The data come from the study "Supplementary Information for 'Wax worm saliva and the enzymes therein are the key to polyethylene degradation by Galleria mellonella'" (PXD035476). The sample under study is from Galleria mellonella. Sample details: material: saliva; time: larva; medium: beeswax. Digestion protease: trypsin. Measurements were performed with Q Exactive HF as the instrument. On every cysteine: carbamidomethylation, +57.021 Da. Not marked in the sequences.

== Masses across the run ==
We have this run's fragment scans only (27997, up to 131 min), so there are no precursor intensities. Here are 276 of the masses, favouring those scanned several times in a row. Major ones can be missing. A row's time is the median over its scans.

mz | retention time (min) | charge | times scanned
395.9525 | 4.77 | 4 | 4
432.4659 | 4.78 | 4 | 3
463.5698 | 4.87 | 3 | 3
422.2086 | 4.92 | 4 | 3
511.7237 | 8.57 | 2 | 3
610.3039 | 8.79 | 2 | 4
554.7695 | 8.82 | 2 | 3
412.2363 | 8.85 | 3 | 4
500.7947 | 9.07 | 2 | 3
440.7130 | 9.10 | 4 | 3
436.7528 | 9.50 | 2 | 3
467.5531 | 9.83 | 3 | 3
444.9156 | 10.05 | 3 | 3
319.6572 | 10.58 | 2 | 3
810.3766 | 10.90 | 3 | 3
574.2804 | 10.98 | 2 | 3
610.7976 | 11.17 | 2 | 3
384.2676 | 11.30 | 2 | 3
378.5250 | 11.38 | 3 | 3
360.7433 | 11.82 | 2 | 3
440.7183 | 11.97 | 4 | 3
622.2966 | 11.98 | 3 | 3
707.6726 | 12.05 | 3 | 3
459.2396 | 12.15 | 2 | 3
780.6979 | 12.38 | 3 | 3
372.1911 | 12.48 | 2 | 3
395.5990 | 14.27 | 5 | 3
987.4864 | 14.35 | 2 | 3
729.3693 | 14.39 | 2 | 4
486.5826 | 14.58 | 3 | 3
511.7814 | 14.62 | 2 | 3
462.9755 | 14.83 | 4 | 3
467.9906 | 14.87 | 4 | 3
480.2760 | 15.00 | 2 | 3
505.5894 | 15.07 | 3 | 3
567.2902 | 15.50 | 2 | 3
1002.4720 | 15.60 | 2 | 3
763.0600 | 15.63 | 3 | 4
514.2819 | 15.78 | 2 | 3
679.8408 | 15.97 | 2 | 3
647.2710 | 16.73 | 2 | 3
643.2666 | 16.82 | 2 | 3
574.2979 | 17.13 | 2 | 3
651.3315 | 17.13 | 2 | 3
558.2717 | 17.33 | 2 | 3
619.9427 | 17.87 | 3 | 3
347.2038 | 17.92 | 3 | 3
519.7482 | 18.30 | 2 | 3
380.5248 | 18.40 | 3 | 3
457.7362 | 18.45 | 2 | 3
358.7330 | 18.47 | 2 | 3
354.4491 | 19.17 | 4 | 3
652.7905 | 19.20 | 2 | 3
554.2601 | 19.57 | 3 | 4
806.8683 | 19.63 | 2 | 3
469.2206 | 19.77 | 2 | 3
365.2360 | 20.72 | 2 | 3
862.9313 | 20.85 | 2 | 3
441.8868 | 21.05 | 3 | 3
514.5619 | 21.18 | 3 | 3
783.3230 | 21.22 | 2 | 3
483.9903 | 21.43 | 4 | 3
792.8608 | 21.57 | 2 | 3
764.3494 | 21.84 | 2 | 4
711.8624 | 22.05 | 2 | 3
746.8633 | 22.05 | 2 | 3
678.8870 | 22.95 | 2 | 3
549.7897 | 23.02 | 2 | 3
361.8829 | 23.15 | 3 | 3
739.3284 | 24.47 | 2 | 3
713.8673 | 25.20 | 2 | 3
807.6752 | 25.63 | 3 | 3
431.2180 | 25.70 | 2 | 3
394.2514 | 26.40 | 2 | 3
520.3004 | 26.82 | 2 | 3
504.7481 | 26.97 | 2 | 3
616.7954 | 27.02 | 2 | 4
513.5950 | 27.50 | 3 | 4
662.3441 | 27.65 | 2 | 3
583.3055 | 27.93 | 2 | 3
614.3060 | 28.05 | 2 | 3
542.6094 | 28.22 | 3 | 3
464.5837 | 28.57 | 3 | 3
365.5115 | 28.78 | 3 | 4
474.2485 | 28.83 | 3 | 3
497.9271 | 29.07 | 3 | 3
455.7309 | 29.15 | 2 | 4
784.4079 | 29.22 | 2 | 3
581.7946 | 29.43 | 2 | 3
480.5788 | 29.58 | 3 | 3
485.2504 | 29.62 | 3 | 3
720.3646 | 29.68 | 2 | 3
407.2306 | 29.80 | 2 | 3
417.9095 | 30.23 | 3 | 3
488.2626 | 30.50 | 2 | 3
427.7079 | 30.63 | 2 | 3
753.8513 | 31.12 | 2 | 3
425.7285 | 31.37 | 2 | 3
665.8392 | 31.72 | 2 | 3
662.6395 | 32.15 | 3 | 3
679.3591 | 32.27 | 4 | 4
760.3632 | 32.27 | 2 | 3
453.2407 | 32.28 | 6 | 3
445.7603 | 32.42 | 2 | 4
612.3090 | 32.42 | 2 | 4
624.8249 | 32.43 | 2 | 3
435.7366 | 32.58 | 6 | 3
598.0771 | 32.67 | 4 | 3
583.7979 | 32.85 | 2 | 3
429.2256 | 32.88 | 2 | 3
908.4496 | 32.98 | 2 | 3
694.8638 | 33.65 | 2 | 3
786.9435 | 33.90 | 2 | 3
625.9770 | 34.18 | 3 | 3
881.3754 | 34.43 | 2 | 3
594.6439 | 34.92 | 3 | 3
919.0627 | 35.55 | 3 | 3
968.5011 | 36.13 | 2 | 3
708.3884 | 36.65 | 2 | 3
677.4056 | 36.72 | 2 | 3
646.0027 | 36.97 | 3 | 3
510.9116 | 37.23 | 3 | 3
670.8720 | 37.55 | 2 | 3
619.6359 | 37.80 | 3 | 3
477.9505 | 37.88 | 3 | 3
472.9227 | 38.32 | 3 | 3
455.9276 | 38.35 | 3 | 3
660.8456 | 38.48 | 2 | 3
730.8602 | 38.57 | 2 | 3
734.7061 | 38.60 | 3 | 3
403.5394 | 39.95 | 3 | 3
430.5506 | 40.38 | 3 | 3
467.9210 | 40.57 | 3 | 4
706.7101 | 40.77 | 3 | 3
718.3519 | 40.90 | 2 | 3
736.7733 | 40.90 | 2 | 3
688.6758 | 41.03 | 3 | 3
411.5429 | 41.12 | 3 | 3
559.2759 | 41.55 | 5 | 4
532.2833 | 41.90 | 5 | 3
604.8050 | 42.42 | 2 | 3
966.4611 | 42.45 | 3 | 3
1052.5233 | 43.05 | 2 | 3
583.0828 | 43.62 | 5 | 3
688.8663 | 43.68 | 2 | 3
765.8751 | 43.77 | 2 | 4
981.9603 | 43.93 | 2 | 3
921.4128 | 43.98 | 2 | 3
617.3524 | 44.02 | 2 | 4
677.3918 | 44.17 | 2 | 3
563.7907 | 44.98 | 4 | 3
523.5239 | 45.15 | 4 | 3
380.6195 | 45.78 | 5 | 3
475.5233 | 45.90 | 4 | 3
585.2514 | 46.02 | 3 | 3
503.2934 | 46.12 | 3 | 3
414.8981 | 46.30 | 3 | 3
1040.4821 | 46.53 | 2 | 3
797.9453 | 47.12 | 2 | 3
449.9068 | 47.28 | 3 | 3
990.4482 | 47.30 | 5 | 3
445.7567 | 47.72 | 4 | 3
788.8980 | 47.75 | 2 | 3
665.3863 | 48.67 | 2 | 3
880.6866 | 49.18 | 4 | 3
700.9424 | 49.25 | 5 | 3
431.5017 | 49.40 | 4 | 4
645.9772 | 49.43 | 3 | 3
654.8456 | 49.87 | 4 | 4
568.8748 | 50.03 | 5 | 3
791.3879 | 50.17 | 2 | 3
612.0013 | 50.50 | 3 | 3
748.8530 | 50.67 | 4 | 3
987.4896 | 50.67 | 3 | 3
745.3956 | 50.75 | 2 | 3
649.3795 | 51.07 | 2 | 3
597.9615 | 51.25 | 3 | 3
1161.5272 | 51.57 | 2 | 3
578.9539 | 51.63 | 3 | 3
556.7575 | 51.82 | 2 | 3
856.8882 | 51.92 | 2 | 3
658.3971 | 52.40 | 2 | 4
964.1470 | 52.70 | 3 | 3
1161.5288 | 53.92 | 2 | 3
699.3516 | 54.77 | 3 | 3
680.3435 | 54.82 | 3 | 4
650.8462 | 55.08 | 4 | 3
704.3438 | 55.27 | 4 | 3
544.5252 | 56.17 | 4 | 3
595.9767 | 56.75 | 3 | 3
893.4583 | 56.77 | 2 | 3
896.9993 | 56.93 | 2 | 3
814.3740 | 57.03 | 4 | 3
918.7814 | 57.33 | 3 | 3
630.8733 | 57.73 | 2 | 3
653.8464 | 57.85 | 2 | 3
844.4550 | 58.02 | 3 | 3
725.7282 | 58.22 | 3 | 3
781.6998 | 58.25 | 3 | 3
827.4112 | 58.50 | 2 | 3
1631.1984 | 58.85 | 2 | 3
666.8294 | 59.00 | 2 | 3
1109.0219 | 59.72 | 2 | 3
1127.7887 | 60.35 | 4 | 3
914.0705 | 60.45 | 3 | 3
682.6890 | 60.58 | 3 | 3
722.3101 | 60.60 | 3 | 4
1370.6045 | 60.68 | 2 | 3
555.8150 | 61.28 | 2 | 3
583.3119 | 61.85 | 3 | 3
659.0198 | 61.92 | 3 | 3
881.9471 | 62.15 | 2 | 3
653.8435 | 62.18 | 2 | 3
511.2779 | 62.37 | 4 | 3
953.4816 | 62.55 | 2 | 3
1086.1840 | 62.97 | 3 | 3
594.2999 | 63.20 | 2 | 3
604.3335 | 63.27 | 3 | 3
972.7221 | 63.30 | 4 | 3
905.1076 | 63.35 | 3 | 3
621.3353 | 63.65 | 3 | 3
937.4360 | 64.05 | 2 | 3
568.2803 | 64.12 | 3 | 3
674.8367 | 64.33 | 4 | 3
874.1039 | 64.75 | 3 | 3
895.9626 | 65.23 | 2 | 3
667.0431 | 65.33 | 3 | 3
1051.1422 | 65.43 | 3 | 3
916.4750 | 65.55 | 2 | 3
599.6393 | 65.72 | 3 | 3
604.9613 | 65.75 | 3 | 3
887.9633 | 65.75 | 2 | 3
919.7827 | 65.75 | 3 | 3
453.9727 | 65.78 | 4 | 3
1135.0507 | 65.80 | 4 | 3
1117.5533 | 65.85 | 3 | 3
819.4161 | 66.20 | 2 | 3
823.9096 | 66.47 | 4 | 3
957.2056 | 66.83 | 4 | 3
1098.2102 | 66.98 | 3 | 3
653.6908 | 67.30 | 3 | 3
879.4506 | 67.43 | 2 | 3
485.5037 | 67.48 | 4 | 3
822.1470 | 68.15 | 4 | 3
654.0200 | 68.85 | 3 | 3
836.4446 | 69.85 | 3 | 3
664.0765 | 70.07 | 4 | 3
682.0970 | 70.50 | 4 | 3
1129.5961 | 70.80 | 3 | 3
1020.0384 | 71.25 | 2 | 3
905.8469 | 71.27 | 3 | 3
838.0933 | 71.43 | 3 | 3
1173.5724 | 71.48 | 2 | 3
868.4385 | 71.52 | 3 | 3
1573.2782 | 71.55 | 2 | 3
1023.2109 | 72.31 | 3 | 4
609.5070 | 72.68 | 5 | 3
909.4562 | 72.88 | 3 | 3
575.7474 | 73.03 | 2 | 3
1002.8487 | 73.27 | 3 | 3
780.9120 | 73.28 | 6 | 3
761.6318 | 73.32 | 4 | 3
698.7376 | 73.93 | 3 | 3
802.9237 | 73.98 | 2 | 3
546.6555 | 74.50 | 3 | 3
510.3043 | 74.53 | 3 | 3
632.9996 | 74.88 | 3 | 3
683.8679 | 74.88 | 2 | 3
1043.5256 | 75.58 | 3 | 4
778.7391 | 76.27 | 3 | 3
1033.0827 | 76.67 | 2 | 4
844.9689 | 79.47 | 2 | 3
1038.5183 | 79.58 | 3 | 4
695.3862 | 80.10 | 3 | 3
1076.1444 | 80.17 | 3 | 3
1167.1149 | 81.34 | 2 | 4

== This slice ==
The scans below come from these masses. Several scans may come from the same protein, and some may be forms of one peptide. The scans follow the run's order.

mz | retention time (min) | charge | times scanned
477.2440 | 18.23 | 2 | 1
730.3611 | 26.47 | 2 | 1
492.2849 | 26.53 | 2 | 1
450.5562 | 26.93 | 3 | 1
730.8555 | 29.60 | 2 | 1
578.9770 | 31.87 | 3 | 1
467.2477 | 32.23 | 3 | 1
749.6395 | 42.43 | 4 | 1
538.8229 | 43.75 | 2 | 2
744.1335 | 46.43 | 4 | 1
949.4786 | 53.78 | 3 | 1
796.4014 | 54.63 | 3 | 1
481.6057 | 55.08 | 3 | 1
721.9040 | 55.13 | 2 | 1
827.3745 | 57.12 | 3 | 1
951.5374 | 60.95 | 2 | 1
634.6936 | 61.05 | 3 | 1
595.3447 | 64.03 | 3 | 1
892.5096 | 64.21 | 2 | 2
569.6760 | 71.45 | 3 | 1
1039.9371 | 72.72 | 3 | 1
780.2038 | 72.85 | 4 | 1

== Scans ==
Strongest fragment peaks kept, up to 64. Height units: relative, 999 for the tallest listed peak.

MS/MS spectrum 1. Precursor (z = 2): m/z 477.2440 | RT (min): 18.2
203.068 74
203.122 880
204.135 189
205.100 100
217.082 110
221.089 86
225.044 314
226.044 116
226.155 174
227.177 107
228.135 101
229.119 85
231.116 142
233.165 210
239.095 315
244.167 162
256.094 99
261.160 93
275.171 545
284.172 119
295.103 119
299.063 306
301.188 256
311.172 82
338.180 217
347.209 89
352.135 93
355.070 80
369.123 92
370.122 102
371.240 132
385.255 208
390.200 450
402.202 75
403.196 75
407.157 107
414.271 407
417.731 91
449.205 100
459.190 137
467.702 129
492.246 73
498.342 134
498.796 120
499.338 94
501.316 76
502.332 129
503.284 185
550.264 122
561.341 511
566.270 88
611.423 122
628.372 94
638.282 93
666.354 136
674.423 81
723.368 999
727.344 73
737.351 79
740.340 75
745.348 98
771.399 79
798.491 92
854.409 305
Fragment matches: 204.135 y2+ +GK, 275.171 y3+ +A, 390.200 y4+ +D, 503.284 y5+ +I, 723.368 y7+ +GY, 854.409 y8+ +M, 231.116 b2+ +VM, 203.122 a2+, 352.135 internal MGY, 449.205 internal GYID
Peptide matches:
1. VMGYIDAGK: 99%
Protein: Aldehyde dehydrogenase 1A1-like (LOC113512475, A0A6J1WEK4)

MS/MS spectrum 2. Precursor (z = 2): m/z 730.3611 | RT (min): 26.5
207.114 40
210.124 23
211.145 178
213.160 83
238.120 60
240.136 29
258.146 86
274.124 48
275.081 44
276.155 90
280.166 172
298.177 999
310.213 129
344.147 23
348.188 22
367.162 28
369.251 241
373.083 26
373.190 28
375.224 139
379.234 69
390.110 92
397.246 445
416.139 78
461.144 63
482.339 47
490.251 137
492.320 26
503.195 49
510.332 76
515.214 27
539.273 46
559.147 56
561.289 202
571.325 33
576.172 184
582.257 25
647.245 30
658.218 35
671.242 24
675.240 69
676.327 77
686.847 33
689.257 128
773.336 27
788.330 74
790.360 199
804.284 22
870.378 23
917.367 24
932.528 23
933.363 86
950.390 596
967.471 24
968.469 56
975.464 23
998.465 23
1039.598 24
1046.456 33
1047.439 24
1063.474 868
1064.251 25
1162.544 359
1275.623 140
Fragment matches: 276.155 y2+ +EK, 375.224 y3+ +V, 490.251 y4+ +D, 561.289 y5+ +A, 790.360 y7+ +ND, 950.390 y8+ +C, 1063.474 y9+ +I, 1162.544 y10+ +V, 1275.623 y11+ +L, 686.847 y12++ +P, 298.177 b3+ +SPL, 397.246 b4+ +V, 510.332 b5+ +I, 258.146 y2-H2O+, 773.336 y7-NH3+, 933.363 y8-NH3+, 1046.456 y9-NH3+, 280.166 b3-H2O+, 379.234 b4-H2O+, 492.320 b5-H2O+, 369.251 a4+, 211.145 internal PL, 213.160 internal LV, 274.124 internal IC, 275.081 internal CN, 310.213 internal PLV, 344.147 internal DVE, 373.190 internal VIC, 390.110 internal CND, 416.139 internal NDAD, 461.144 internal CNDA, 503.195 internal ICND
Peptide matches:
1. SPLVICNDADVEK: 99%
Protein: Aldehyde dehydrogenase 1A1-like (LOC113512475, A0A6J1WEK4)

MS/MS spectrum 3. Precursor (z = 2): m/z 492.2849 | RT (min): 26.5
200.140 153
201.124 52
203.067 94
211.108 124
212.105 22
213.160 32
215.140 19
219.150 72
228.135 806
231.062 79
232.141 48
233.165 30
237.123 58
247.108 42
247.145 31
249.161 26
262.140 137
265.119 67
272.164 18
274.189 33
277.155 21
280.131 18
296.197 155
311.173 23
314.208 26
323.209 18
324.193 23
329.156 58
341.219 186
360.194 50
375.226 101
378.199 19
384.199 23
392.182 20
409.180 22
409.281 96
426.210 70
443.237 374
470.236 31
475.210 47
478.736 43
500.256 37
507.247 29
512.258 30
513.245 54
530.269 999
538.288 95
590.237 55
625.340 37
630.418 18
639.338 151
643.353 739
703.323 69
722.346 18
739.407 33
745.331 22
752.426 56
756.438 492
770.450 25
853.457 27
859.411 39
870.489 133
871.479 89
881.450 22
Fragment matches: 232.141 y2+ +GR, 443.237 y4+ +PN, 530.269 y5+ +S, 643.353 y6+ +L, 756.438 y7+ +L, 870.489 y8+ +N, 228.135 b2+ +LN, 341.219 b3+ +L, 752.426 b7+, 329.156 y3-NH3+, 426.210 y4-NH3+, 512.258 y5-H2O+, 513.245 y5-NH3+, 625.340 y6-H2O+, 739.407 y7-NH3+, 853.457 y8-NH3+, 211.108 b2-NH3+, 323.209 b3-H2O+, 324.193 b3-NH3+, 200.140 a2+, 201.124 internal LS, 212.105 internal PN, 296.197 internal LLS-H2O, 314.208 internal LLS
Peptide matches:
1. LNLLSPNGR: 99%
Protein: Beta-galactosidase (LOC113517594, A0ABM3MGP1)

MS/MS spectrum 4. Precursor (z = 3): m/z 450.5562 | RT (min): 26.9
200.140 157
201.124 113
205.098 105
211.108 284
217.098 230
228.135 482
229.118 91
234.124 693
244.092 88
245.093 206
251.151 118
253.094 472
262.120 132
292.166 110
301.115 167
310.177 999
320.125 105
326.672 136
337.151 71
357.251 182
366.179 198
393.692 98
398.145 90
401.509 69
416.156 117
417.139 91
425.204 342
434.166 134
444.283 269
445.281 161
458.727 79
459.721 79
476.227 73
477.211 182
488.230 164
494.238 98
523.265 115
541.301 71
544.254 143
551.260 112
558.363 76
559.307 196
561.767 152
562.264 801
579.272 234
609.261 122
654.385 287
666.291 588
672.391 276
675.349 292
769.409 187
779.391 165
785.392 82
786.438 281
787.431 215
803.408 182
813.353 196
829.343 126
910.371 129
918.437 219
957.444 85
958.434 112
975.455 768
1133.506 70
Fragment matches: 310.177 y2+ +YK, 425.204 y3+ +D, 562.264 y4+ +H, 675.349 y5+ +L, 803.408 y6+ +Q, 918.437 y7+ +D, 459.721 y7++, 975.455 y8+ +G, 488.230 y8++, 561.767 y9++ +F, 228.135 b2+ +IN, 292.166 y2-H2O+, 544.254 y4-H2O+, 785.392 y6-H2O+, 393.692 y6-NH3++, 957.444 y8-H2O+, 958.434 y8-NH3+, 211.108 b2-NH3+, 200.140 a2+, 205.098 internal FG, 234.124 internal NF-CO, 244.092 internal DQ, 251.151 internal LH, 253.094 internal HD, 262.120 internal NF, 301.115 internal GDQ, 320.125 internal FGD, 366.179 internal LHD, 416.156 internal HDY, 434.166 internal NFGD, 494.238 internal DQLH
Peptide matches:
1. INFGDQLHDYK: 99%
Protein: Beta-galactosidase (LOC113517594, A0ABM3MGP1)
Probable second peptide in the scan: LNLDSPIK [z=2] - 357.251 y3+, 444.283 y4+, 559.307 y5+, 672.391 y6+, 786.438 y7+

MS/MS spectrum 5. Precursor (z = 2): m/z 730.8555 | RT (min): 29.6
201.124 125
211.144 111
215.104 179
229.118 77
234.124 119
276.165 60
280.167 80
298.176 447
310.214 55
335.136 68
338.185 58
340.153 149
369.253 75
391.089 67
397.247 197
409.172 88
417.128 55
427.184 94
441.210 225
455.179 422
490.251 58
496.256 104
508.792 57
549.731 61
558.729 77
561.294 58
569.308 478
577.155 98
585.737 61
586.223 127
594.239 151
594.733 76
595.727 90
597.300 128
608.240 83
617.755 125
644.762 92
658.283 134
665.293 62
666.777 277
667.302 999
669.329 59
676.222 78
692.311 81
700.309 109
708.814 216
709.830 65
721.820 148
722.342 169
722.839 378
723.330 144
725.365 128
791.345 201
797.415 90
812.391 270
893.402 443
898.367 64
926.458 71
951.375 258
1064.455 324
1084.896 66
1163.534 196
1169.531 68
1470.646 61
Compared with scan 2, this peptide measures about 0.99 Da heavier. Shared peaks include that scan's b3+, b4+, y4+ and y5+. Shifted by that mass: scan 2's y7+ to 791.345, y8+ to 951.375, y9+ to 1064.455, y10+ to 1163.534.
Fragment matches: 490.251 y4+, 561.294 y5+ +A, 791.345 y7+ +N[+0.9840]D, 951.375 y8+ +C, 1064.455 y9+ +I, 1163.534 y10+ +V, 298.176 b3+ +SPL, 397.247 b4+ +V, 280.167 b3-H2O+, 369.253 a4+, 722.342 precursor-NH3++, 310.214 internal PLV, 417.128 internal N[+0.9840]DAD
Peptide matches:
1. SPLVICN[+0.9840]DADVEK: 95%
Protein: Aldehyde dehydrogenase 1A1-like (LOC113512475, A0A6J1WEK4)

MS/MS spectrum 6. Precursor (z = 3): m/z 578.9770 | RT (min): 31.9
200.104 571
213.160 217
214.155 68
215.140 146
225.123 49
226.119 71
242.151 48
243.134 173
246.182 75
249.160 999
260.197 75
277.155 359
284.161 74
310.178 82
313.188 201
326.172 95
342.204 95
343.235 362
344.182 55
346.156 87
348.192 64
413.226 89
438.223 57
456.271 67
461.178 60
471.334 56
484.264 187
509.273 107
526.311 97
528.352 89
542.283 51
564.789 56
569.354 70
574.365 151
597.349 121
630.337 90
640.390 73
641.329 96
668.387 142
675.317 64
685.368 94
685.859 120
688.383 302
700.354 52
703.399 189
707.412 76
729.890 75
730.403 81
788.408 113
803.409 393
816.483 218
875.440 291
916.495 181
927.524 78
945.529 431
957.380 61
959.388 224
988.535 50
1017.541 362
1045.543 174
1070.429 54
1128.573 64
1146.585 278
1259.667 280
Fragment matches: 246.182 y2+ +VK, 343.235 y3+ +P, 471.334 y4+ +K, 528.352 y5+ +G, 688.383 y6+ +C, 803.409 y7+ +D, 916.495 y8+ +L, 1017.541 y9+ +T, 509.273 y9++, 1146.585 y10+ +E, 1259.667 y11+ +L, 630.337 y11++, 729.890 y13++ +AQ, 277.155 b2+ +YL, 348.192 b3+ +A, 1128.573 y10-H2O+, 564.789 y10-H2O++, 685.368 y12-H2O++, 685.859 y12-NH3++, 249.160 a2+, 200.104 internal AQ, 214.155 internal QL-CO, 215.140 internal TL, 225.123 internal LE-H2O, 242.151 internal QL, 243.134 internal LE, 313.188 internal LAQ, 326.172 internal LET-H2O, 344.182 internal LET, 346.156 internal CGK
Peptide matches:
1. YLAQLETLDCGKPVK: 99%
Protein: Aldehyde dehydrogenase 1A1-like (LOC113512475, A0A6J1WEK4)

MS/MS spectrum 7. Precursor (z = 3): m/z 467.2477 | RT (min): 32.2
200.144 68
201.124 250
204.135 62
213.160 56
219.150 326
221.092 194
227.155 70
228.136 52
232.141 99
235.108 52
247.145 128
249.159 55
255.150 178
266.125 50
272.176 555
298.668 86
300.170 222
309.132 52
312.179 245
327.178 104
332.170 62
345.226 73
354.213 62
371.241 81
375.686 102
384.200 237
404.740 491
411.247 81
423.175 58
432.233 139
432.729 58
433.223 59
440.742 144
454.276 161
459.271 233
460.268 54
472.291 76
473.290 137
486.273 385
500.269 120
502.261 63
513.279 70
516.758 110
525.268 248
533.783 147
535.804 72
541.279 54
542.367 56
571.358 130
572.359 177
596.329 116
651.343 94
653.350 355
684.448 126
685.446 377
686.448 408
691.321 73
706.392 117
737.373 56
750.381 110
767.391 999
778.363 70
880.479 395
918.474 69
Fragment matches: 232.141 y2+ +GR, 345.226 y3+ +L, 459.271 y4+ +N, 596.329 y5+ +H, 298.668 y5++, 653.350 y6+ +G, 327.178 y6++, 767.391 y7+ +N, 384.200 y7++, 880.479 y8+ +I, 440.742 y8++, 533.783 y9++ +W, 221.092 b2+ +GY, 375.686 y7-NH3++, 432.233 y8-NH3++, 525.268 y9-NH3++, 309.132 internal NGH, 423.175 internal NGHN
Peptide matches:
1. GYIWINGHNLGR: 99%
Protein: Beta-galactosidase (LOC113517594, A0ABM3MGP1)

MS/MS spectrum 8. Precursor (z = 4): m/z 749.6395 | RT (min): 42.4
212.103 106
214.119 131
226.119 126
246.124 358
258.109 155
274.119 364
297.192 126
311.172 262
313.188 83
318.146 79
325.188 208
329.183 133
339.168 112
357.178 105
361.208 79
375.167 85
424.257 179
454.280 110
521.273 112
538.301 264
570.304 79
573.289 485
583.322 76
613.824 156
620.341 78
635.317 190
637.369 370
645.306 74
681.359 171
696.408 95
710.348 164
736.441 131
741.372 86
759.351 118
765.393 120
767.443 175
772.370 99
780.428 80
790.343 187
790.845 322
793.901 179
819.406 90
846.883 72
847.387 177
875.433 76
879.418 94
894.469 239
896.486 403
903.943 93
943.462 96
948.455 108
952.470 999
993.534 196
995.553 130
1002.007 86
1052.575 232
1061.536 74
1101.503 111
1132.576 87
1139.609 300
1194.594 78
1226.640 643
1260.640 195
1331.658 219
Fragment matches: 361.208 y3+ +VDK, 573.289 y5+ +PD, 710.348 y6+ +H, 948.455 y8+ +TH, 1061.536 y9+ +I, 1132.576 y10+ +A, 1260.640 y12+ +GA, 765.393 y15++ +PTA, 793.901 y16++ +G, 875.433 y17++ +Y, 903.943 y18++ +G, 952.470 y19++ +P, 635.317 y19+++, 1002.007 y20++ +V, 258.109 b3+ +EAG, 357.178 b4+ +V, 681.359 b8+, 780.428 b9+ +V, 894.469 b10+ +N, 993.534 b11+ +V, 943.462 y19-H2O++, 339.168 b4-H2O+, 329.183 a4+, 226.119 internal PAG, 313.188 internal VVN, 318.146 internal PGY, 325.188 internal AGVP, 375.167 internal PGYG, 424.257 internal PAGVV, 538.301 internal PAGVVN
Peptide matches:
1. EAGVPAGVVNVVPGYGPTAGAAITHHPDVDK: 99%
Protein: Aldehyde dehydrogenase 1A1-like (LOC113512475, A0A6J1WEK4)

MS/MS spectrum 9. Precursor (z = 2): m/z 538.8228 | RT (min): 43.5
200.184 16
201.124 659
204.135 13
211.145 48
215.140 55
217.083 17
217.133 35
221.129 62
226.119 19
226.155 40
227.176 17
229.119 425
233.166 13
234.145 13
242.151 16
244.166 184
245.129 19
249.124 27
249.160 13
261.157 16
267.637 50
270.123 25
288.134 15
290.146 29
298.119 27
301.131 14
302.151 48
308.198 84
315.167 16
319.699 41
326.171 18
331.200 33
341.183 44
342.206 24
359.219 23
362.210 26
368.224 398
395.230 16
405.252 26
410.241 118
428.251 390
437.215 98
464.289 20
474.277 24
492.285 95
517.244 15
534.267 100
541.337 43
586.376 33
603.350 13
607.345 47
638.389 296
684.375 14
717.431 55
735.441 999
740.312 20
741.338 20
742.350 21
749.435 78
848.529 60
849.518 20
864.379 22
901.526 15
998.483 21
Fragment matches: 244.166 y2+ +PK, 331.200 y3+ +S, 428.251 y4+ +P, 541.337 y5+ +I, 638.389 y6+ +P, 319.699 y6++, 735.441 y7+ +P, 368.224 y7++, 848.529 y8+ +L, 229.119 b2+ +DL, 342.206 b3+ +L, 226.155 y2-H2O+, 410.241 y4-H2O+, 717.431 y7-H2O+, 359.219 y7-H2O++, 201.124 a2+, 211.145 internal LP, 227.176 internal LL, 308.198 internal LPP, 395.230 internal PIPS, 405.252 internal PPIP, 492.285 internal PPIPS
Peptide matches:
1. DLLPPIPSPK: 99%
Protein: Beta-galactosidase (LOC113517594, A0ABM3MGP1)

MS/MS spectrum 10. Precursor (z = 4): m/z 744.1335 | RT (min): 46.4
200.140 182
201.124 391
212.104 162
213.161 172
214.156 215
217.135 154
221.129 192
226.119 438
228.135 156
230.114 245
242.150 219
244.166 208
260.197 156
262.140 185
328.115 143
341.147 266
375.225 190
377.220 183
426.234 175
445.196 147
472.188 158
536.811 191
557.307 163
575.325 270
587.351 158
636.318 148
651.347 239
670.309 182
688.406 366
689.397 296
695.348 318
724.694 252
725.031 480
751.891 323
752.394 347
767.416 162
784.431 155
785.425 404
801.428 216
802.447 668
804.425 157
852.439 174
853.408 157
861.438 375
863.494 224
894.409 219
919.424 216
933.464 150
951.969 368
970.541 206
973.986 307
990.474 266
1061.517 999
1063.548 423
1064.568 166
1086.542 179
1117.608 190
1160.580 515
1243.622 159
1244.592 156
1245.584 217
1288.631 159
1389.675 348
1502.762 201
Fragment matches: 262.140 y2+ +DK, 375.225 y3+ +I, 861.438 y8+, 990.474 y9+ +E, 1061.517 y10+ +A, 1160.580 y11+ +V, 1288.631 y12+ +Q, 1389.675 y13+ +T, 695.348 y13++, 1502.762 y14+ +I, 751.891 y14++, 801.428 y15++ +V, 973.986 y18++ +DET, 1086.542 y20++ +PQ, 724.694 y20+++, 377.220 b3+ +KTF, 575.325 b5+ +PT, 688.406 b6+ +I, 802.447 b7+ +N, 636.318 b11++, 557.307 b5-H2O+, 784.431 b7-H2O+, 785.425 b7-NH3+, 200.140 internal KA, 201.124 internal TV, 212.104 internal NP, 213.161 internal VI, 226.119 internal PQ, 228.135 internal IN, 230.114 internal TQ, 341.147 internal PQD, 426.234 internal PTIN, 445.196 internal DETV, 651.347 internal PTINPQ, 670.309 internal PQDETV, 725.031 y20+++ isotope, 752.394 y14++ isotope
Peptide matches:
1. KTFPTINPQDETVITQVAEGDKADIDK: 99%
Protein: Aldehyde dehydrogenase 1A1-like (LOC113512475, A0A6J1WEK4)

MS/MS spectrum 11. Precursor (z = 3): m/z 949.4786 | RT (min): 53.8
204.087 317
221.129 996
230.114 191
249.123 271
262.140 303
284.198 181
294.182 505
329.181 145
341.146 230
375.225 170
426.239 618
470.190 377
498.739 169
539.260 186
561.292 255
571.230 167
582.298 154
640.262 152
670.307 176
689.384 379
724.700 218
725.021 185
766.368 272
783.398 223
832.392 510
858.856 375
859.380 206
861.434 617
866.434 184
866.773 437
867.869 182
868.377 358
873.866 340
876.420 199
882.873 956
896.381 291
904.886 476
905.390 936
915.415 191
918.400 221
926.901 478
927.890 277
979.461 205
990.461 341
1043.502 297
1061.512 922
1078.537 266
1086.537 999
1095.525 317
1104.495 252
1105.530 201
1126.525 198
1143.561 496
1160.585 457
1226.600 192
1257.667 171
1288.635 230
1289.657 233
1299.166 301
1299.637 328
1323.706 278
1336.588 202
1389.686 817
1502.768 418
Fragment matches: 262.140 y2+ +DK, 375.225 y3+ +I, 561.292 y5+ +AD, 689.384 y6+ +K, 861.434 y8+ +GD, 1061.512 y10+ +AE, 1160.585 y11+ +V, 1288.635 y12+ +Q, 1389.686 y13+ +T, 1502.768 y14+ +I, 1086.537 y20++, 1143.561 y21++ +N, 1299.166 y24++ +PTI, 866.434 y24+++, 249.123 b2+ +TF, 1043.502 y10-H2O+, 221.129 a2+, 329.181 internal TIN, 341.146 internal PQD, 470.190 internal PQDE, 670.307 internal PQDETV, 866.773 y24+++ isotope
Peptide matches:
1. TFPTINPQDETVITQVAEGDKADIDK selected as M+1: 99%
Protein: Aldehyde dehydrogenase 1A1-like (LOC113512475, A0A6J1WEK4)

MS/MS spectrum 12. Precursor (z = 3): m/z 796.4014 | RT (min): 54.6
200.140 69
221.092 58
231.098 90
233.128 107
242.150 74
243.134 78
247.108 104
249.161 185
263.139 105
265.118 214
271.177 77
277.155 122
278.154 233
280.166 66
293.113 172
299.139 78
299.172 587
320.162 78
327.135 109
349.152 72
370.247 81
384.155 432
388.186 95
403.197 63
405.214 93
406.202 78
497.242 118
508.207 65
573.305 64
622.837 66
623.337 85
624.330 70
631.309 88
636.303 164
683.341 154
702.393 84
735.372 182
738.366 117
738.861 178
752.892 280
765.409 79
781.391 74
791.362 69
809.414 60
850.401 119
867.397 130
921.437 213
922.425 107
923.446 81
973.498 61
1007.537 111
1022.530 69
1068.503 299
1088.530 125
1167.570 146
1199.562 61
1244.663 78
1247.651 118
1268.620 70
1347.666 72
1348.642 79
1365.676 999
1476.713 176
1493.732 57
Fragment matches: 278.154 y2+ +MK, 508.207 y4+ +DD, 636.303 y5+ +K, 735.372 y6+ +V, 850.401 y7+ +D, 921.437 y8+ +A, 1068.503 y9+ +F, 1167.570 y10+ +V, 1268.620 y11+ +T, 1365.676 y12+ +P, 683.341 y12++, 1493.732 y13+ +Q, 299.172 b3+ +IGQ, 781.391 b7+, 1022.530 b9+ +IQ, 1347.666 y12-H2O+, 1348.642 y12-NH3+, 1476.713 y13-NH3+, 738.366 y13-H2O++, 738.861 y13-NH3++, 271.177 a3+, 221.092 internal GY, 242.150 internal IQ, 249.161 internal YI-CO, 277.155 internal YI, 299.139 internal YY-CO, 320.162 internal VGY, 327.135 internal YY, 384.155 internal GYY, 405.214 internal YIQ, 497.242 internal GYYI, 631.309 internal PTVFAD
Peptide matches:
1. IGQVGYYIQPTVFADVKDDMK: 90%
Protein: Aldehyde dehydrogenase 1A1-like (LOC113512475, A0A6J1WEK4)

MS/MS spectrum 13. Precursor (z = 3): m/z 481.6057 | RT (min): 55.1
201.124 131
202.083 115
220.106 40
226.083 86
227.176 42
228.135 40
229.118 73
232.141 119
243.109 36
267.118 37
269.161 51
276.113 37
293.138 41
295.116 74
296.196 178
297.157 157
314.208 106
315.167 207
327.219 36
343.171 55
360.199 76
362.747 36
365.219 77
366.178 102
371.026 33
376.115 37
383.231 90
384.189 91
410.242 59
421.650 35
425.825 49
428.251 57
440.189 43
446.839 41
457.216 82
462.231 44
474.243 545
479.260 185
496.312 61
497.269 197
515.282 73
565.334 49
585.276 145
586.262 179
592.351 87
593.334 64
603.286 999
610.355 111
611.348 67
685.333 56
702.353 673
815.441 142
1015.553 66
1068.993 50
Fragment matches: 232.141 y2+ +GR, 360.199 y3+ +Q, 474.243 y4+ +N, 603.286 y5+ +E, 702.353 y6+ +V, 815.441 y7+ +L, 1015.553 y9+ +SL, 202.083 b2+ +NS, 315.167 b3+ +I, 428.251 b4+ +L, 515.282 b5+ +S, 343.171 y3-NH3+, 457.216 y4-NH3+, 585.276 y5-H2O+, 586.262 y5-NH3+, 293.138 y5-H2O++, 685.333 y6-NH3+, 297.157 b3-H2O+, 410.242 b4-H2O+, 497.269 b5-H2O+, 610.355 b6-H2O+, 201.124 internal SI, 227.176 internal IL, 229.118 internal VE, 243.109 internal NQ, 296.196 internal SIL-H2O, 314.208 internal SIL
Peptide matches:
1. NSILSLLVENQGR: 99%
Protein: Beta-galactosidase (LOC113517594, A0ABM3MGP1)

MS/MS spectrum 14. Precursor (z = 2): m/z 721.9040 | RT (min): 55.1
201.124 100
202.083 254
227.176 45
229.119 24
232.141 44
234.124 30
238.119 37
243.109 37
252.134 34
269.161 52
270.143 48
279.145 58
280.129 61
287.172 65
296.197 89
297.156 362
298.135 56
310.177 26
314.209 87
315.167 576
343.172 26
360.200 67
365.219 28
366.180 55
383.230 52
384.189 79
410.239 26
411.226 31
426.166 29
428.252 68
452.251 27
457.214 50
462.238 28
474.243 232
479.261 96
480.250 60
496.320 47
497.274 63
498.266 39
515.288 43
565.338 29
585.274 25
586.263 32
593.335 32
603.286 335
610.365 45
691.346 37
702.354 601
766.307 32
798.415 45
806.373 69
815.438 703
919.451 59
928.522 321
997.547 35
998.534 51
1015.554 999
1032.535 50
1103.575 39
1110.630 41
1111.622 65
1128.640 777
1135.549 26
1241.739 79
Same neutral mass as scan 13, at another charge and at about the same time. Shared peaks include scan 13's b5+, y2+, y3+, y4+, y5+, y6+, y7+ and y9+.
Fragment matches: 232.141 y2+ +GR, 360.200 y3+ +Q, 474.243 y4+ +N, 603.286 y5+ +E, 702.354 y6+ +V, 815.438 y7+ +L, 928.522 y8+ +L, 1015.554 y9+ +S, 1128.640 y10+ +L, 202.083 b2+ +NS, 315.167 b3+ +I, 428.252 b4+ +L, 515.288 b5+ +S, 343.172 y3-NH3+, 457.214 y4-NH3+, 585.274 y5-H2O+, 586.263 y5-NH3+, 798.415 y7-NH3+, 997.547 y9-H2O+, 998.534 y9-NH3+, 1110.630 y10-H2O+, 1111.622 y10-NH3+, 297.156 b3-H2O+, 410.239 b4-H2O+, 411.226 b4-NH3+, 497.274 b5-H2O+, 287.172 a3+, 201.124 internal SI, 227.176 internal IL, 229.119 internal VE, 243.109 internal NQ, 296.197 internal SIL-H2O, 314.209 internal SIL
Peptide matches:
1. NSILSLLVENQGR: 99%
Protein: Beta-galactosidase (LOC113517594, A0ABM3MGP1)

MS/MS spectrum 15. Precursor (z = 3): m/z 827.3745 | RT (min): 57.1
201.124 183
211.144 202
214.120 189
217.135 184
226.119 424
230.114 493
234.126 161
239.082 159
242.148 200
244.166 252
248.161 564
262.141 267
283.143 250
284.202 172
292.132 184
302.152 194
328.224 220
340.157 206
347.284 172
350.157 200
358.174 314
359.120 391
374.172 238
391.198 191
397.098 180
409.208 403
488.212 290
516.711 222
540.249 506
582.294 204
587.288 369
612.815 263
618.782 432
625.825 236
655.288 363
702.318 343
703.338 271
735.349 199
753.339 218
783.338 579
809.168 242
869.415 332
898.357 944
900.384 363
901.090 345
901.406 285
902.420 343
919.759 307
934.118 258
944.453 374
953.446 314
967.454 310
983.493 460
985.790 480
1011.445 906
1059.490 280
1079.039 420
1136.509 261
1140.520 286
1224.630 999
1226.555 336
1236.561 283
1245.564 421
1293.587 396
Fragment matches: 262.141 y2+ +DK, 409.208 y3+ +F, 540.249 y4+ +M, 655.288 y5+ +D, 783.338 y6+ +Q, 898.357 y7+ +D, 1011.445 y8+ +I, 1236.561 y10+ +PQ, 618.782 y10++, 1293.587 y11+ +G, 358.174 b4+, 944.453 b9+, 1059.490 b10+ +D, 391.198 y3-H2O+, 702.318 y12-H2O++, 226.119 b3-H2O+, 340.157 b4-H2O+, 1226.555 b12-H2O+, 283.143 internal QGP, 359.120 internal DQD, 374.172 internal PFE, 582.294 internal PQIDQ, 587.288 internal PFENV
Peptide matches:
1. SVGNPFENVDQGPQIDQDMFDK: 99%
Protein: Aldehyde dehydrogenase 1A1-like (LOC113512475, A0A6J1WEK4)

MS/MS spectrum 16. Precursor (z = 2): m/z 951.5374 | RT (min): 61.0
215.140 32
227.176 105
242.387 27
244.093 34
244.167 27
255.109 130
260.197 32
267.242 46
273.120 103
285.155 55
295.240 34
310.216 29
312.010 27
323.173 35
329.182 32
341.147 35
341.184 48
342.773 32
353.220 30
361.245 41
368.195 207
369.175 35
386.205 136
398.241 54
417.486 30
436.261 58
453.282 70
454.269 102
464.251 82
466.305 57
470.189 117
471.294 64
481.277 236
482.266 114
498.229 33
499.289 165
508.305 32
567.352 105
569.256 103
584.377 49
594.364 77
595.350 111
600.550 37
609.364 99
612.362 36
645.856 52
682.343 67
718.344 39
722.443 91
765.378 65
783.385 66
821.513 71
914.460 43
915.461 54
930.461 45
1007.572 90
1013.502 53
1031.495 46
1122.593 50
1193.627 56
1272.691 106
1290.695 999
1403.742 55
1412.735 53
Fragment matches: 260.197 y2+ +LK, 361.245 y3+ +T, 508.305 y4+ +F, 609.364 y5+ +T, 722.443 y6+ +L, 821.513 y7+ +V, 1007.572 y9+ +GE, 1122.593 y10+ +D, 1193.627 y11+ +A, 1290.695 y12+ +P, 645.856 y12++, 227.176 b2+ +IL, 398.241 b4+ +GN, 499.289 b5+ +T, 612.362 b6+ +I, 1272.691 y12-H2O+, 481.277 b5-H2O+, 482.266 b5-NH3+, 594.364 b6-H2O+, 595.350 b6-NH3+, 471.294 a5+, 584.377 a6+, 215.140 internal TI, 244.093 internal ADG, 255.109 internal GNT-H2O, 273.120 internal GNT, 285.155 internal LGN, 329.182 internal NTI, 341.147 internal PADG, 386.205 internal LGNT, 470.189 internal PADGE, 569.256 internal PADGEV
Peptide matches:
1. ILGNTIPADGEVLTFTLK: 99%
Protein: Aldehyde dehydrogenase 1A1-like (LOC113512475, A0A6J1WEK4)

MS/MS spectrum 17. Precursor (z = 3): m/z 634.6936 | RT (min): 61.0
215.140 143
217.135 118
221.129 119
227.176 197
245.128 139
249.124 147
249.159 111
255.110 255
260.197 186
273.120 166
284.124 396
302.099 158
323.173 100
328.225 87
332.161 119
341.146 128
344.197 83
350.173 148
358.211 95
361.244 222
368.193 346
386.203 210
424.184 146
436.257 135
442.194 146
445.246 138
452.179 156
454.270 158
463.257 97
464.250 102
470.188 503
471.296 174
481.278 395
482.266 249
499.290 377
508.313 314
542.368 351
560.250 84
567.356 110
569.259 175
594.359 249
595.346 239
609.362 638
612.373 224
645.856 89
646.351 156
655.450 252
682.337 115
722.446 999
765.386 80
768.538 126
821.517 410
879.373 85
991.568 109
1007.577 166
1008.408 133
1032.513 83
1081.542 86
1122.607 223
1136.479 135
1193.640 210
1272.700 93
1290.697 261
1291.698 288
The same neutral mass as scan 16, in a different charge state and at about the same time. The peaks in common include that scan's y5+, y6+, y7+, y9+, y10+, y11+, y12+ and y12++.
Fragment matches: 260.197 y2+ +LK, 361.244 y3+ +T, 508.313 y4+ +F, 609.362 y5+ +T, 722.446 y6+ +L, 821.517 y7+ +V, 1007.577 y9+ +GE, 1122.607 y10+ +D, 1193.640 y11+ +A, 1290.697 y12+ +P, 645.856 y12++, 227.176 b2+ +IL, 499.290 b5+ +GNT, 612.373 b6+ +I, 481.278 b5-H2O+, 482.266 b5-NH3+, 594.359 b6-H2O+, 595.346 b6-NH3+, 471.296 a5+, 215.140 internal TI, 221.129 internal TF-CO, 249.124 internal TF, 255.110 internal GNT-H2O, 273.120 internal GNT, 284.124 internal PAD, 302.099 internal DGE, 332.161 internal TFT-H2O, 341.146 internal PADG, 350.173 internal TFT, 386.203 internal LGNT, 463.257 internal LTFT, 470.188 internal PADGE, 569.259 internal PADGEV, 1291.698 y12+ isotope
Peptide matches:
1. ILGNTIPADGEVLTFTLK: 99%
Protein: Aldehyde dehydrogenase 1A1-like (LOC113512475, A0A6J1WEK4)

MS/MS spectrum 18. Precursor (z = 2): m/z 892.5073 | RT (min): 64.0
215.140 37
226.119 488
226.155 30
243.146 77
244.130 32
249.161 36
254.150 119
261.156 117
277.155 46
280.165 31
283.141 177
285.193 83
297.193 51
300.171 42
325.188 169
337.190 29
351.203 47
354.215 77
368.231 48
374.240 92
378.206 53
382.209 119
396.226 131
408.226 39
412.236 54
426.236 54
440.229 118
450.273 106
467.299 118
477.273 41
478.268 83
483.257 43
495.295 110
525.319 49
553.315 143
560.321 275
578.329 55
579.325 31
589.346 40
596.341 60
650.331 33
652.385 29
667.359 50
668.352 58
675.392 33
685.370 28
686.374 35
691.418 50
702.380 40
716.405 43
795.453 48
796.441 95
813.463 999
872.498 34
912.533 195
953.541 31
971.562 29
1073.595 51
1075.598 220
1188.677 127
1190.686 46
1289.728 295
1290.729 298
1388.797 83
Fragment matches: 261.156 y2+ +NK, 374.240 y3+ +L, 560.321 y4+ +W, 716.405 y6+ +GV, 813.463 y7+ +P, 912.533 y8+ +V, 1075.598 y9+ +Y, 1188.677 y10+ +L, 1289.728 y11+ +T, 1388.797 y12+ +V, 396.226 b4+, 495.295 b5+ +V, 596.341 b6+ +T, 971.562 b9+ +LYV, 243.146 y2-H2O+, 244.130 y2-NH3+, 796.441 y7-NH3+, 478.268 b5-NH3+, 578.329 b6-H2O+, 691.418 b7-H2O+, 953.541 b9-H2O+, 368.231 a4+, 467.299 a5+, 215.140 internal TL, 226.119 internal PQ, 249.161 internal LY-CO, 254.150 internal VPG, 277.155 internal LY, 283.141 internal GPQ, 300.171 internal WL, 325.188 internal PQV, 378.206 internal TLY, 382.209 internal GPQV, 426.236 internal PQVT, 440.229 internal PGVW, 477.273 internal VTLY, 553.315 internal PGVWL, 667.359 internal PGVWLN, 702.380 internal PQVTLY, 1290.729 y11+ isotope
Peptide matches:
1. LGPQVTLYVPGVWLNK: 90%
Protein: Beta-galactosidase (LOC113517594, A0ABM3MGP1)

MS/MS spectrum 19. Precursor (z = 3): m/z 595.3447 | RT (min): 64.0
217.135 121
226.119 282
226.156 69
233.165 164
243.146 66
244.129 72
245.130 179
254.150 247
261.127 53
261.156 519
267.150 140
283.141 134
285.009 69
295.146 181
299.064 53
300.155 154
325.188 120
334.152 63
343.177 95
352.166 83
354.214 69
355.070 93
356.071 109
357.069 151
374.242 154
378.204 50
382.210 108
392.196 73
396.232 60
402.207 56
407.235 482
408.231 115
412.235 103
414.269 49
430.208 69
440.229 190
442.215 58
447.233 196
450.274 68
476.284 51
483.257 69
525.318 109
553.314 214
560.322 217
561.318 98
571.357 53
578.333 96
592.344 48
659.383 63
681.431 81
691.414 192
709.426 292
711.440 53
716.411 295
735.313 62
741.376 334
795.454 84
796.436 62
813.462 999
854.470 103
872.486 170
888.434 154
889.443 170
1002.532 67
Same neutral mass as scan 18, at another charge and at about the same time. Recurring here: that scan's b4+, y2+, y3+, y4+, y6+ and y7+.
Fragment matches: 261.156 y2+ +NK, 374.242 y3+ +L, 560.322 y4+ +W, 659.383 y5+ +V, 716.411 y6+ +G, 813.462 y7+ +P, 407.235 y7++, 396.232 b4+, 709.426 b7+ +VTL, 872.486 b8+ +Y, 243.146 y2-H2O+, 244.129 y2-NH3+, 796.436 y7-NH3+, 578.333 b6-H2O+, 691.414 b7-H2O+, 854.470 b8-H2O+, 681.431 a7+, 226.119 internal PQ, 254.150 internal VPG, 283.141 internal GPQ, 325.188 internal PQV, 343.177 internal GVW, 378.204 internal TLY, 382.210 internal GPQV, 440.229 internal PGVW, 553.314 internal PGVWL
Peptide matches:
1. LGPQVTLYVPGVWLNK: 99%
Protein: Beta-galactosidase (LOC113517594, A0ABM3MGP1)

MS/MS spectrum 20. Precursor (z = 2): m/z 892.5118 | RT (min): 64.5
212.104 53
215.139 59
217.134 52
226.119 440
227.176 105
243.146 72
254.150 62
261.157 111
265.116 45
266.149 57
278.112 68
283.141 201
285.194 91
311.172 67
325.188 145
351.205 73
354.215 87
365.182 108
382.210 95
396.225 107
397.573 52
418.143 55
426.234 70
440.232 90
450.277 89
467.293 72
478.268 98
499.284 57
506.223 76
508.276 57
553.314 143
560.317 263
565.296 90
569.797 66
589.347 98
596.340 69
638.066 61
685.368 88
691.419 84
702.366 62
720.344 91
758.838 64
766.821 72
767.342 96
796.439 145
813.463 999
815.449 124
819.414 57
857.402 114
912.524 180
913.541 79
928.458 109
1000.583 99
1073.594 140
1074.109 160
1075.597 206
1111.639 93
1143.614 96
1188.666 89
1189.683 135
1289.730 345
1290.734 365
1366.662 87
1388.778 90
The same neutral mass as scan 19, at another charge and at about the same time. Recurring here: scan 19's b4+, y2+, y4+ and y7+.
Fragment matches: 261.157 y2+ +NK, 560.317 y4+ +WL, 813.463 y7+ +PGV, 912.524 y8+ +V, 1075.597 y9+ +Y, 1188.666 y10+ +L, 1289.730 y11+ +T, 1388.778 y12+ +V, 396.225 b4+, 596.340 b6+ +VT, 243.146 y2-H2O+, 796.439 y7-NH3+, 478.268 b5-NH3+, 691.419 b7-H2O+, 254.150 internal VPG, 283.141 internal GPQ, 325.188 internal PQV, 382.210 internal GPQV, 426.234 internal PQVT, 440.232 internal PGVW, 553.314 internal PGVWL, 1290.734 y11+ isotope
Peptide matches:
1. LGPQVTLYVPGVWLNK: 99%
Protein: Beta-galactosidase (LOC113517594, A0ABM3MGP1)

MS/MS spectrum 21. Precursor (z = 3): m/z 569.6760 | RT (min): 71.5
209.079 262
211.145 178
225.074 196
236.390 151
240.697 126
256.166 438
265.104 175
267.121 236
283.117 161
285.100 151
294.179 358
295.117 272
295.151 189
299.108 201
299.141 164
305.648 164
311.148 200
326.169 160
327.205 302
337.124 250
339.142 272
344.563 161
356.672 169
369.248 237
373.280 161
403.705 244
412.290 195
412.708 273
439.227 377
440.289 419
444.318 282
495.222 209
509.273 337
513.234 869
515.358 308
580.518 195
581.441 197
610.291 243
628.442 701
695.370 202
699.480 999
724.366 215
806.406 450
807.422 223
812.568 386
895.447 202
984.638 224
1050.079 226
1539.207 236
Fragment matches: 373.280 y3+ +LIK, 444.318 y4+ +A, 515.358 y5+ +A, 628.442 y6+ +L, 699.480 y7+ +A, 812.568 y8+ +L, 984.638 y10+ +TA, 513.234 b5+, 610.291 b6+ +P, 895.447 b9+ +LTA, 495.222 b5-H2O+, 806.406 b8-H2O+, 256.166 internal ALA, 327.205 internal ALAA, 369.248 internal ALAL
Peptide matches:
1. PAEQSPLTALALAALIK: 99%
Protein: Aldehyde dehydrogenase 1A1-like (LOC113512475, A0A6J1WEK4)

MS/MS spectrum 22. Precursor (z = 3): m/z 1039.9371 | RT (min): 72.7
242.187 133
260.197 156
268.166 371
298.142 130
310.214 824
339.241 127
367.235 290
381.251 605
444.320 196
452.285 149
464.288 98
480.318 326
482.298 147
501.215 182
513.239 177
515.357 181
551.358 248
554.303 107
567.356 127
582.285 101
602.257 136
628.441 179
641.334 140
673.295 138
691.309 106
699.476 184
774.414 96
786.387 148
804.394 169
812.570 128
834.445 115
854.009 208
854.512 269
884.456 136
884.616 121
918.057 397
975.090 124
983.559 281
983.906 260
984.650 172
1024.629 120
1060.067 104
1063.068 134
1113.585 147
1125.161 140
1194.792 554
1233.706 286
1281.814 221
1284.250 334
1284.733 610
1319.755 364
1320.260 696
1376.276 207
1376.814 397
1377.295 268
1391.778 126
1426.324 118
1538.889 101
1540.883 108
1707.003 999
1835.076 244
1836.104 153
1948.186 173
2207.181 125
Relative to scan 21, the neutral mass is about 1410.78 Da heavier. Recurring here: that scan's y4+, y5+, y6+, y7+, y8+ and y10+.
Fragment matches: 260.197 y2+ +IK, 444.320 y4+ +AL, 515.357 y5+ +A, 628.441 y6+ +L, 699.476 y7+ +A, 812.570 y8+ +L, 984.650 y10+ +TA, 1194.792 y12+ +PL, 1281.814 y13+ +S, 1707.003 y17+, 854.009 y17++, 918.057 y18++ +K, 1948.186 y19+ +I, 1233.706 y24++, 1284.250 y25++ +T, 1319.755 y26++ +A, 1376.276 y27++ +L, 268.166 b3+ +VAP, 367.235 b4+ +V, 480.318 b5+ +L, 551.358 b6+ +A, 242.187 y2-H2O+, 339.241 a4+, 298.142 internal PAE, 310.214 internal PVL, 381.251 internal APVL, 482.298 internal PVLAT, 854.512 y17++ isotope, 1320.260 y26++ isotope
Peptide matches:
1. VAPVLATGCTTVIKPAEQSPLTALALAALIK: 99%
Protein: Aldehyde dehydrogenase 1A1-like (LOC113512475, A0A6J1WEK4)

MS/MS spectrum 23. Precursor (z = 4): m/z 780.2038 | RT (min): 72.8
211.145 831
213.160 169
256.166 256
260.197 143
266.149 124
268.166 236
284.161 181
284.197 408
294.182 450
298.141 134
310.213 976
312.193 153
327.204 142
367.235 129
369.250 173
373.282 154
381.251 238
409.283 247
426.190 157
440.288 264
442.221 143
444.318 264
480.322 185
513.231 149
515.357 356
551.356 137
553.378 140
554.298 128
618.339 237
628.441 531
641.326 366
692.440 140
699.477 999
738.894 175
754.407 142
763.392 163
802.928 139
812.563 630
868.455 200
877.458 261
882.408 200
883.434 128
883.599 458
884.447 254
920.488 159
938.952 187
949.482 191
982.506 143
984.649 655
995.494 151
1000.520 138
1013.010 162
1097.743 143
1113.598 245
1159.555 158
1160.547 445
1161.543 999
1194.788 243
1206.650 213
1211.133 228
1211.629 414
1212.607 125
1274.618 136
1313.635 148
Same neutral mass as scan 22, at another charge and at about the same time. The peaks in common include that scan's y2+, y4+, y5+, y6+, y7+, y8+, y10+ and y12+.
Fragment matches: 260.197 y2+ +IK, 373.282 y3+ +L, 444.318 y4+ +A, 515.357 y5+ +A, 628.441 y6+ +L, 699.477 y7+ +A, 812.563 y8+ +L, 883.599 y9+ +A, 984.649 y10+ +T, 1097.743 y11+ +L, 1194.788 y12+ +P, 268.166 b3+ +VAP, 367.235 b4+ +V, 480.322 b5+ +L, 551.356 b6+ +A, 256.166 internal ALA, 284.197 internal VLA, 294.182 internal PLT-H2O, 298.141 internal PAE, 310.213 internal PVL, 312.193 internal PLT, 327.204 internal ALAA, 369.250 internal ALAL, 381.251 internal APVL, 513.231 internal PAEQS
Peptide matches:
1. VAPVLATGCTTVIKPAEQSPLTALALAALIK: 99%
Protein: Aldehyde dehydrogenase 1A1-like (LOC113512475, A0A6J1WEK4)

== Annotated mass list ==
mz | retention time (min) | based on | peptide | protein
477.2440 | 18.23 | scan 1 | VMGYIDAGK | Aldehyde dehydrogenase 1A1-like (A0A6J1WEK4)
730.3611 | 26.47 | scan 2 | SPLVICNDADVEK | Aldehyde dehydrogenase 1A1-like (A0A6J1WEK4)
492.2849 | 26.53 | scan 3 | LNLLSPNGR | Beta-galactosidase (A0ABM3MGP1)
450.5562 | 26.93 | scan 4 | INFGDQLHDYK | Beta-galactosidase (A0ABM3MGP1)
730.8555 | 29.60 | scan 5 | SPLVICN[+0.9840]DADVEK | Aldehyde dehydrogenase 1A1-like (A0A6J1WEK4)
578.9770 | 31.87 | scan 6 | YLAQLETLDCGKPVK | Aldehyde dehydrogenase 1A1-like (A0A6J1WEK4)
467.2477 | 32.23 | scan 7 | GYIWINGHNLGR | Beta-galactosidase (A0ABM3MGP1)
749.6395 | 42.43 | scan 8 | EAGVPAGVVNVVPGYGPTAGAAITHHPDVDK | Aldehyde dehydrogenase 1A1-like (A0A6J1WEK4)
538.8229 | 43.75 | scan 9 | DLLPPIPSPK | Beta-galactosidase (A0ABM3MGP1)
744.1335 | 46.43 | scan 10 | KTFPTINPQDETVITQVAEGDKADIDK | Aldehyde dehydrogenase 1A1-like (A0A6J1WEK4)
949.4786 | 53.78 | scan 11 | TFPTINPQDETVITQVAEGDKADIDK selected as M+1 | Aldehyde dehydrogenase 1A1-like (A0A6J1WEK4)
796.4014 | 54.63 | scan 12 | IGQVGYYIQPTVFADVKDDMK | Aldehyde dehydrogenase 1A1-like (A0A6J1WEK4)
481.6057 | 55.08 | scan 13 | NSILSLLVENQGR | Beta-galactosidase (A0ABM3MGP1)
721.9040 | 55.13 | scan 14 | NSILSLLVENQGR | Beta-galactosidase (A0ABM3MGP1)
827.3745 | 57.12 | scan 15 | SVGNPFENVDQGPQIDQDMFDK | Aldehyde dehydrogenase 1A1-like (A0A6J1WEK4)
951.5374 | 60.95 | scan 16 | ILGNTIPADGEVLTFTLK | Aldehyde dehydrogenase 1A1-like (A0A6J1WEK4)
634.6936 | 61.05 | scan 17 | ILGNTIPADGEVLTFTLK | Aldehyde dehydrogenase 1A1-like (A0A6J1WEK4)
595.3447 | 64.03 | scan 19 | LGPQVTLYVPGVWLNK | Beta-galactosidase (A0ABM3MGP1)
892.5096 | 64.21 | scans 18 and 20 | LGPQVTLYVPGVWLNK | Beta-galactosidase (A0ABM3MGP1)
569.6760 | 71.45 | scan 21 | PAEQSPLTALALAALIK | Aldehyde dehydrogenase 1A1-like (A0A6J1WEK4)
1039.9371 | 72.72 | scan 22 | VAPVLATGCTTVIKPAEQSPLTALALAALIK | Aldehyde dehydrogenase 1A1-like (A0A6J1WEK4)
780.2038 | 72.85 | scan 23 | VAPVLATGCTTVIKPAEQSPLTALALAALIK | Aldehyde dehydrogenase 1A1-like (A0A6J1WEK4)

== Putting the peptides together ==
- Scans 1, 2, 5, 6, 8, 10, 11, 12, 15, 16, 17, 21, 22 and 23: 11 peptides of Aldehyde dehydrogenase 1A1-like (LOC113512475, A0A6J1WEK4). These scans cover residues 24-50, 90-104, 127-144, 167-228, 261-273, 318-348 and 361-381 of its 489 residues.
- Scans 3, 4, 7, 9, 13, 14, 18, 19 and 20: 6 peptides of Beta-galactosidase (LOC113517594, A0ABM3MGP1). These scans cover residues 396-405, 417-425, 503-526, 599-610 and 615-630 of its 2871 residues.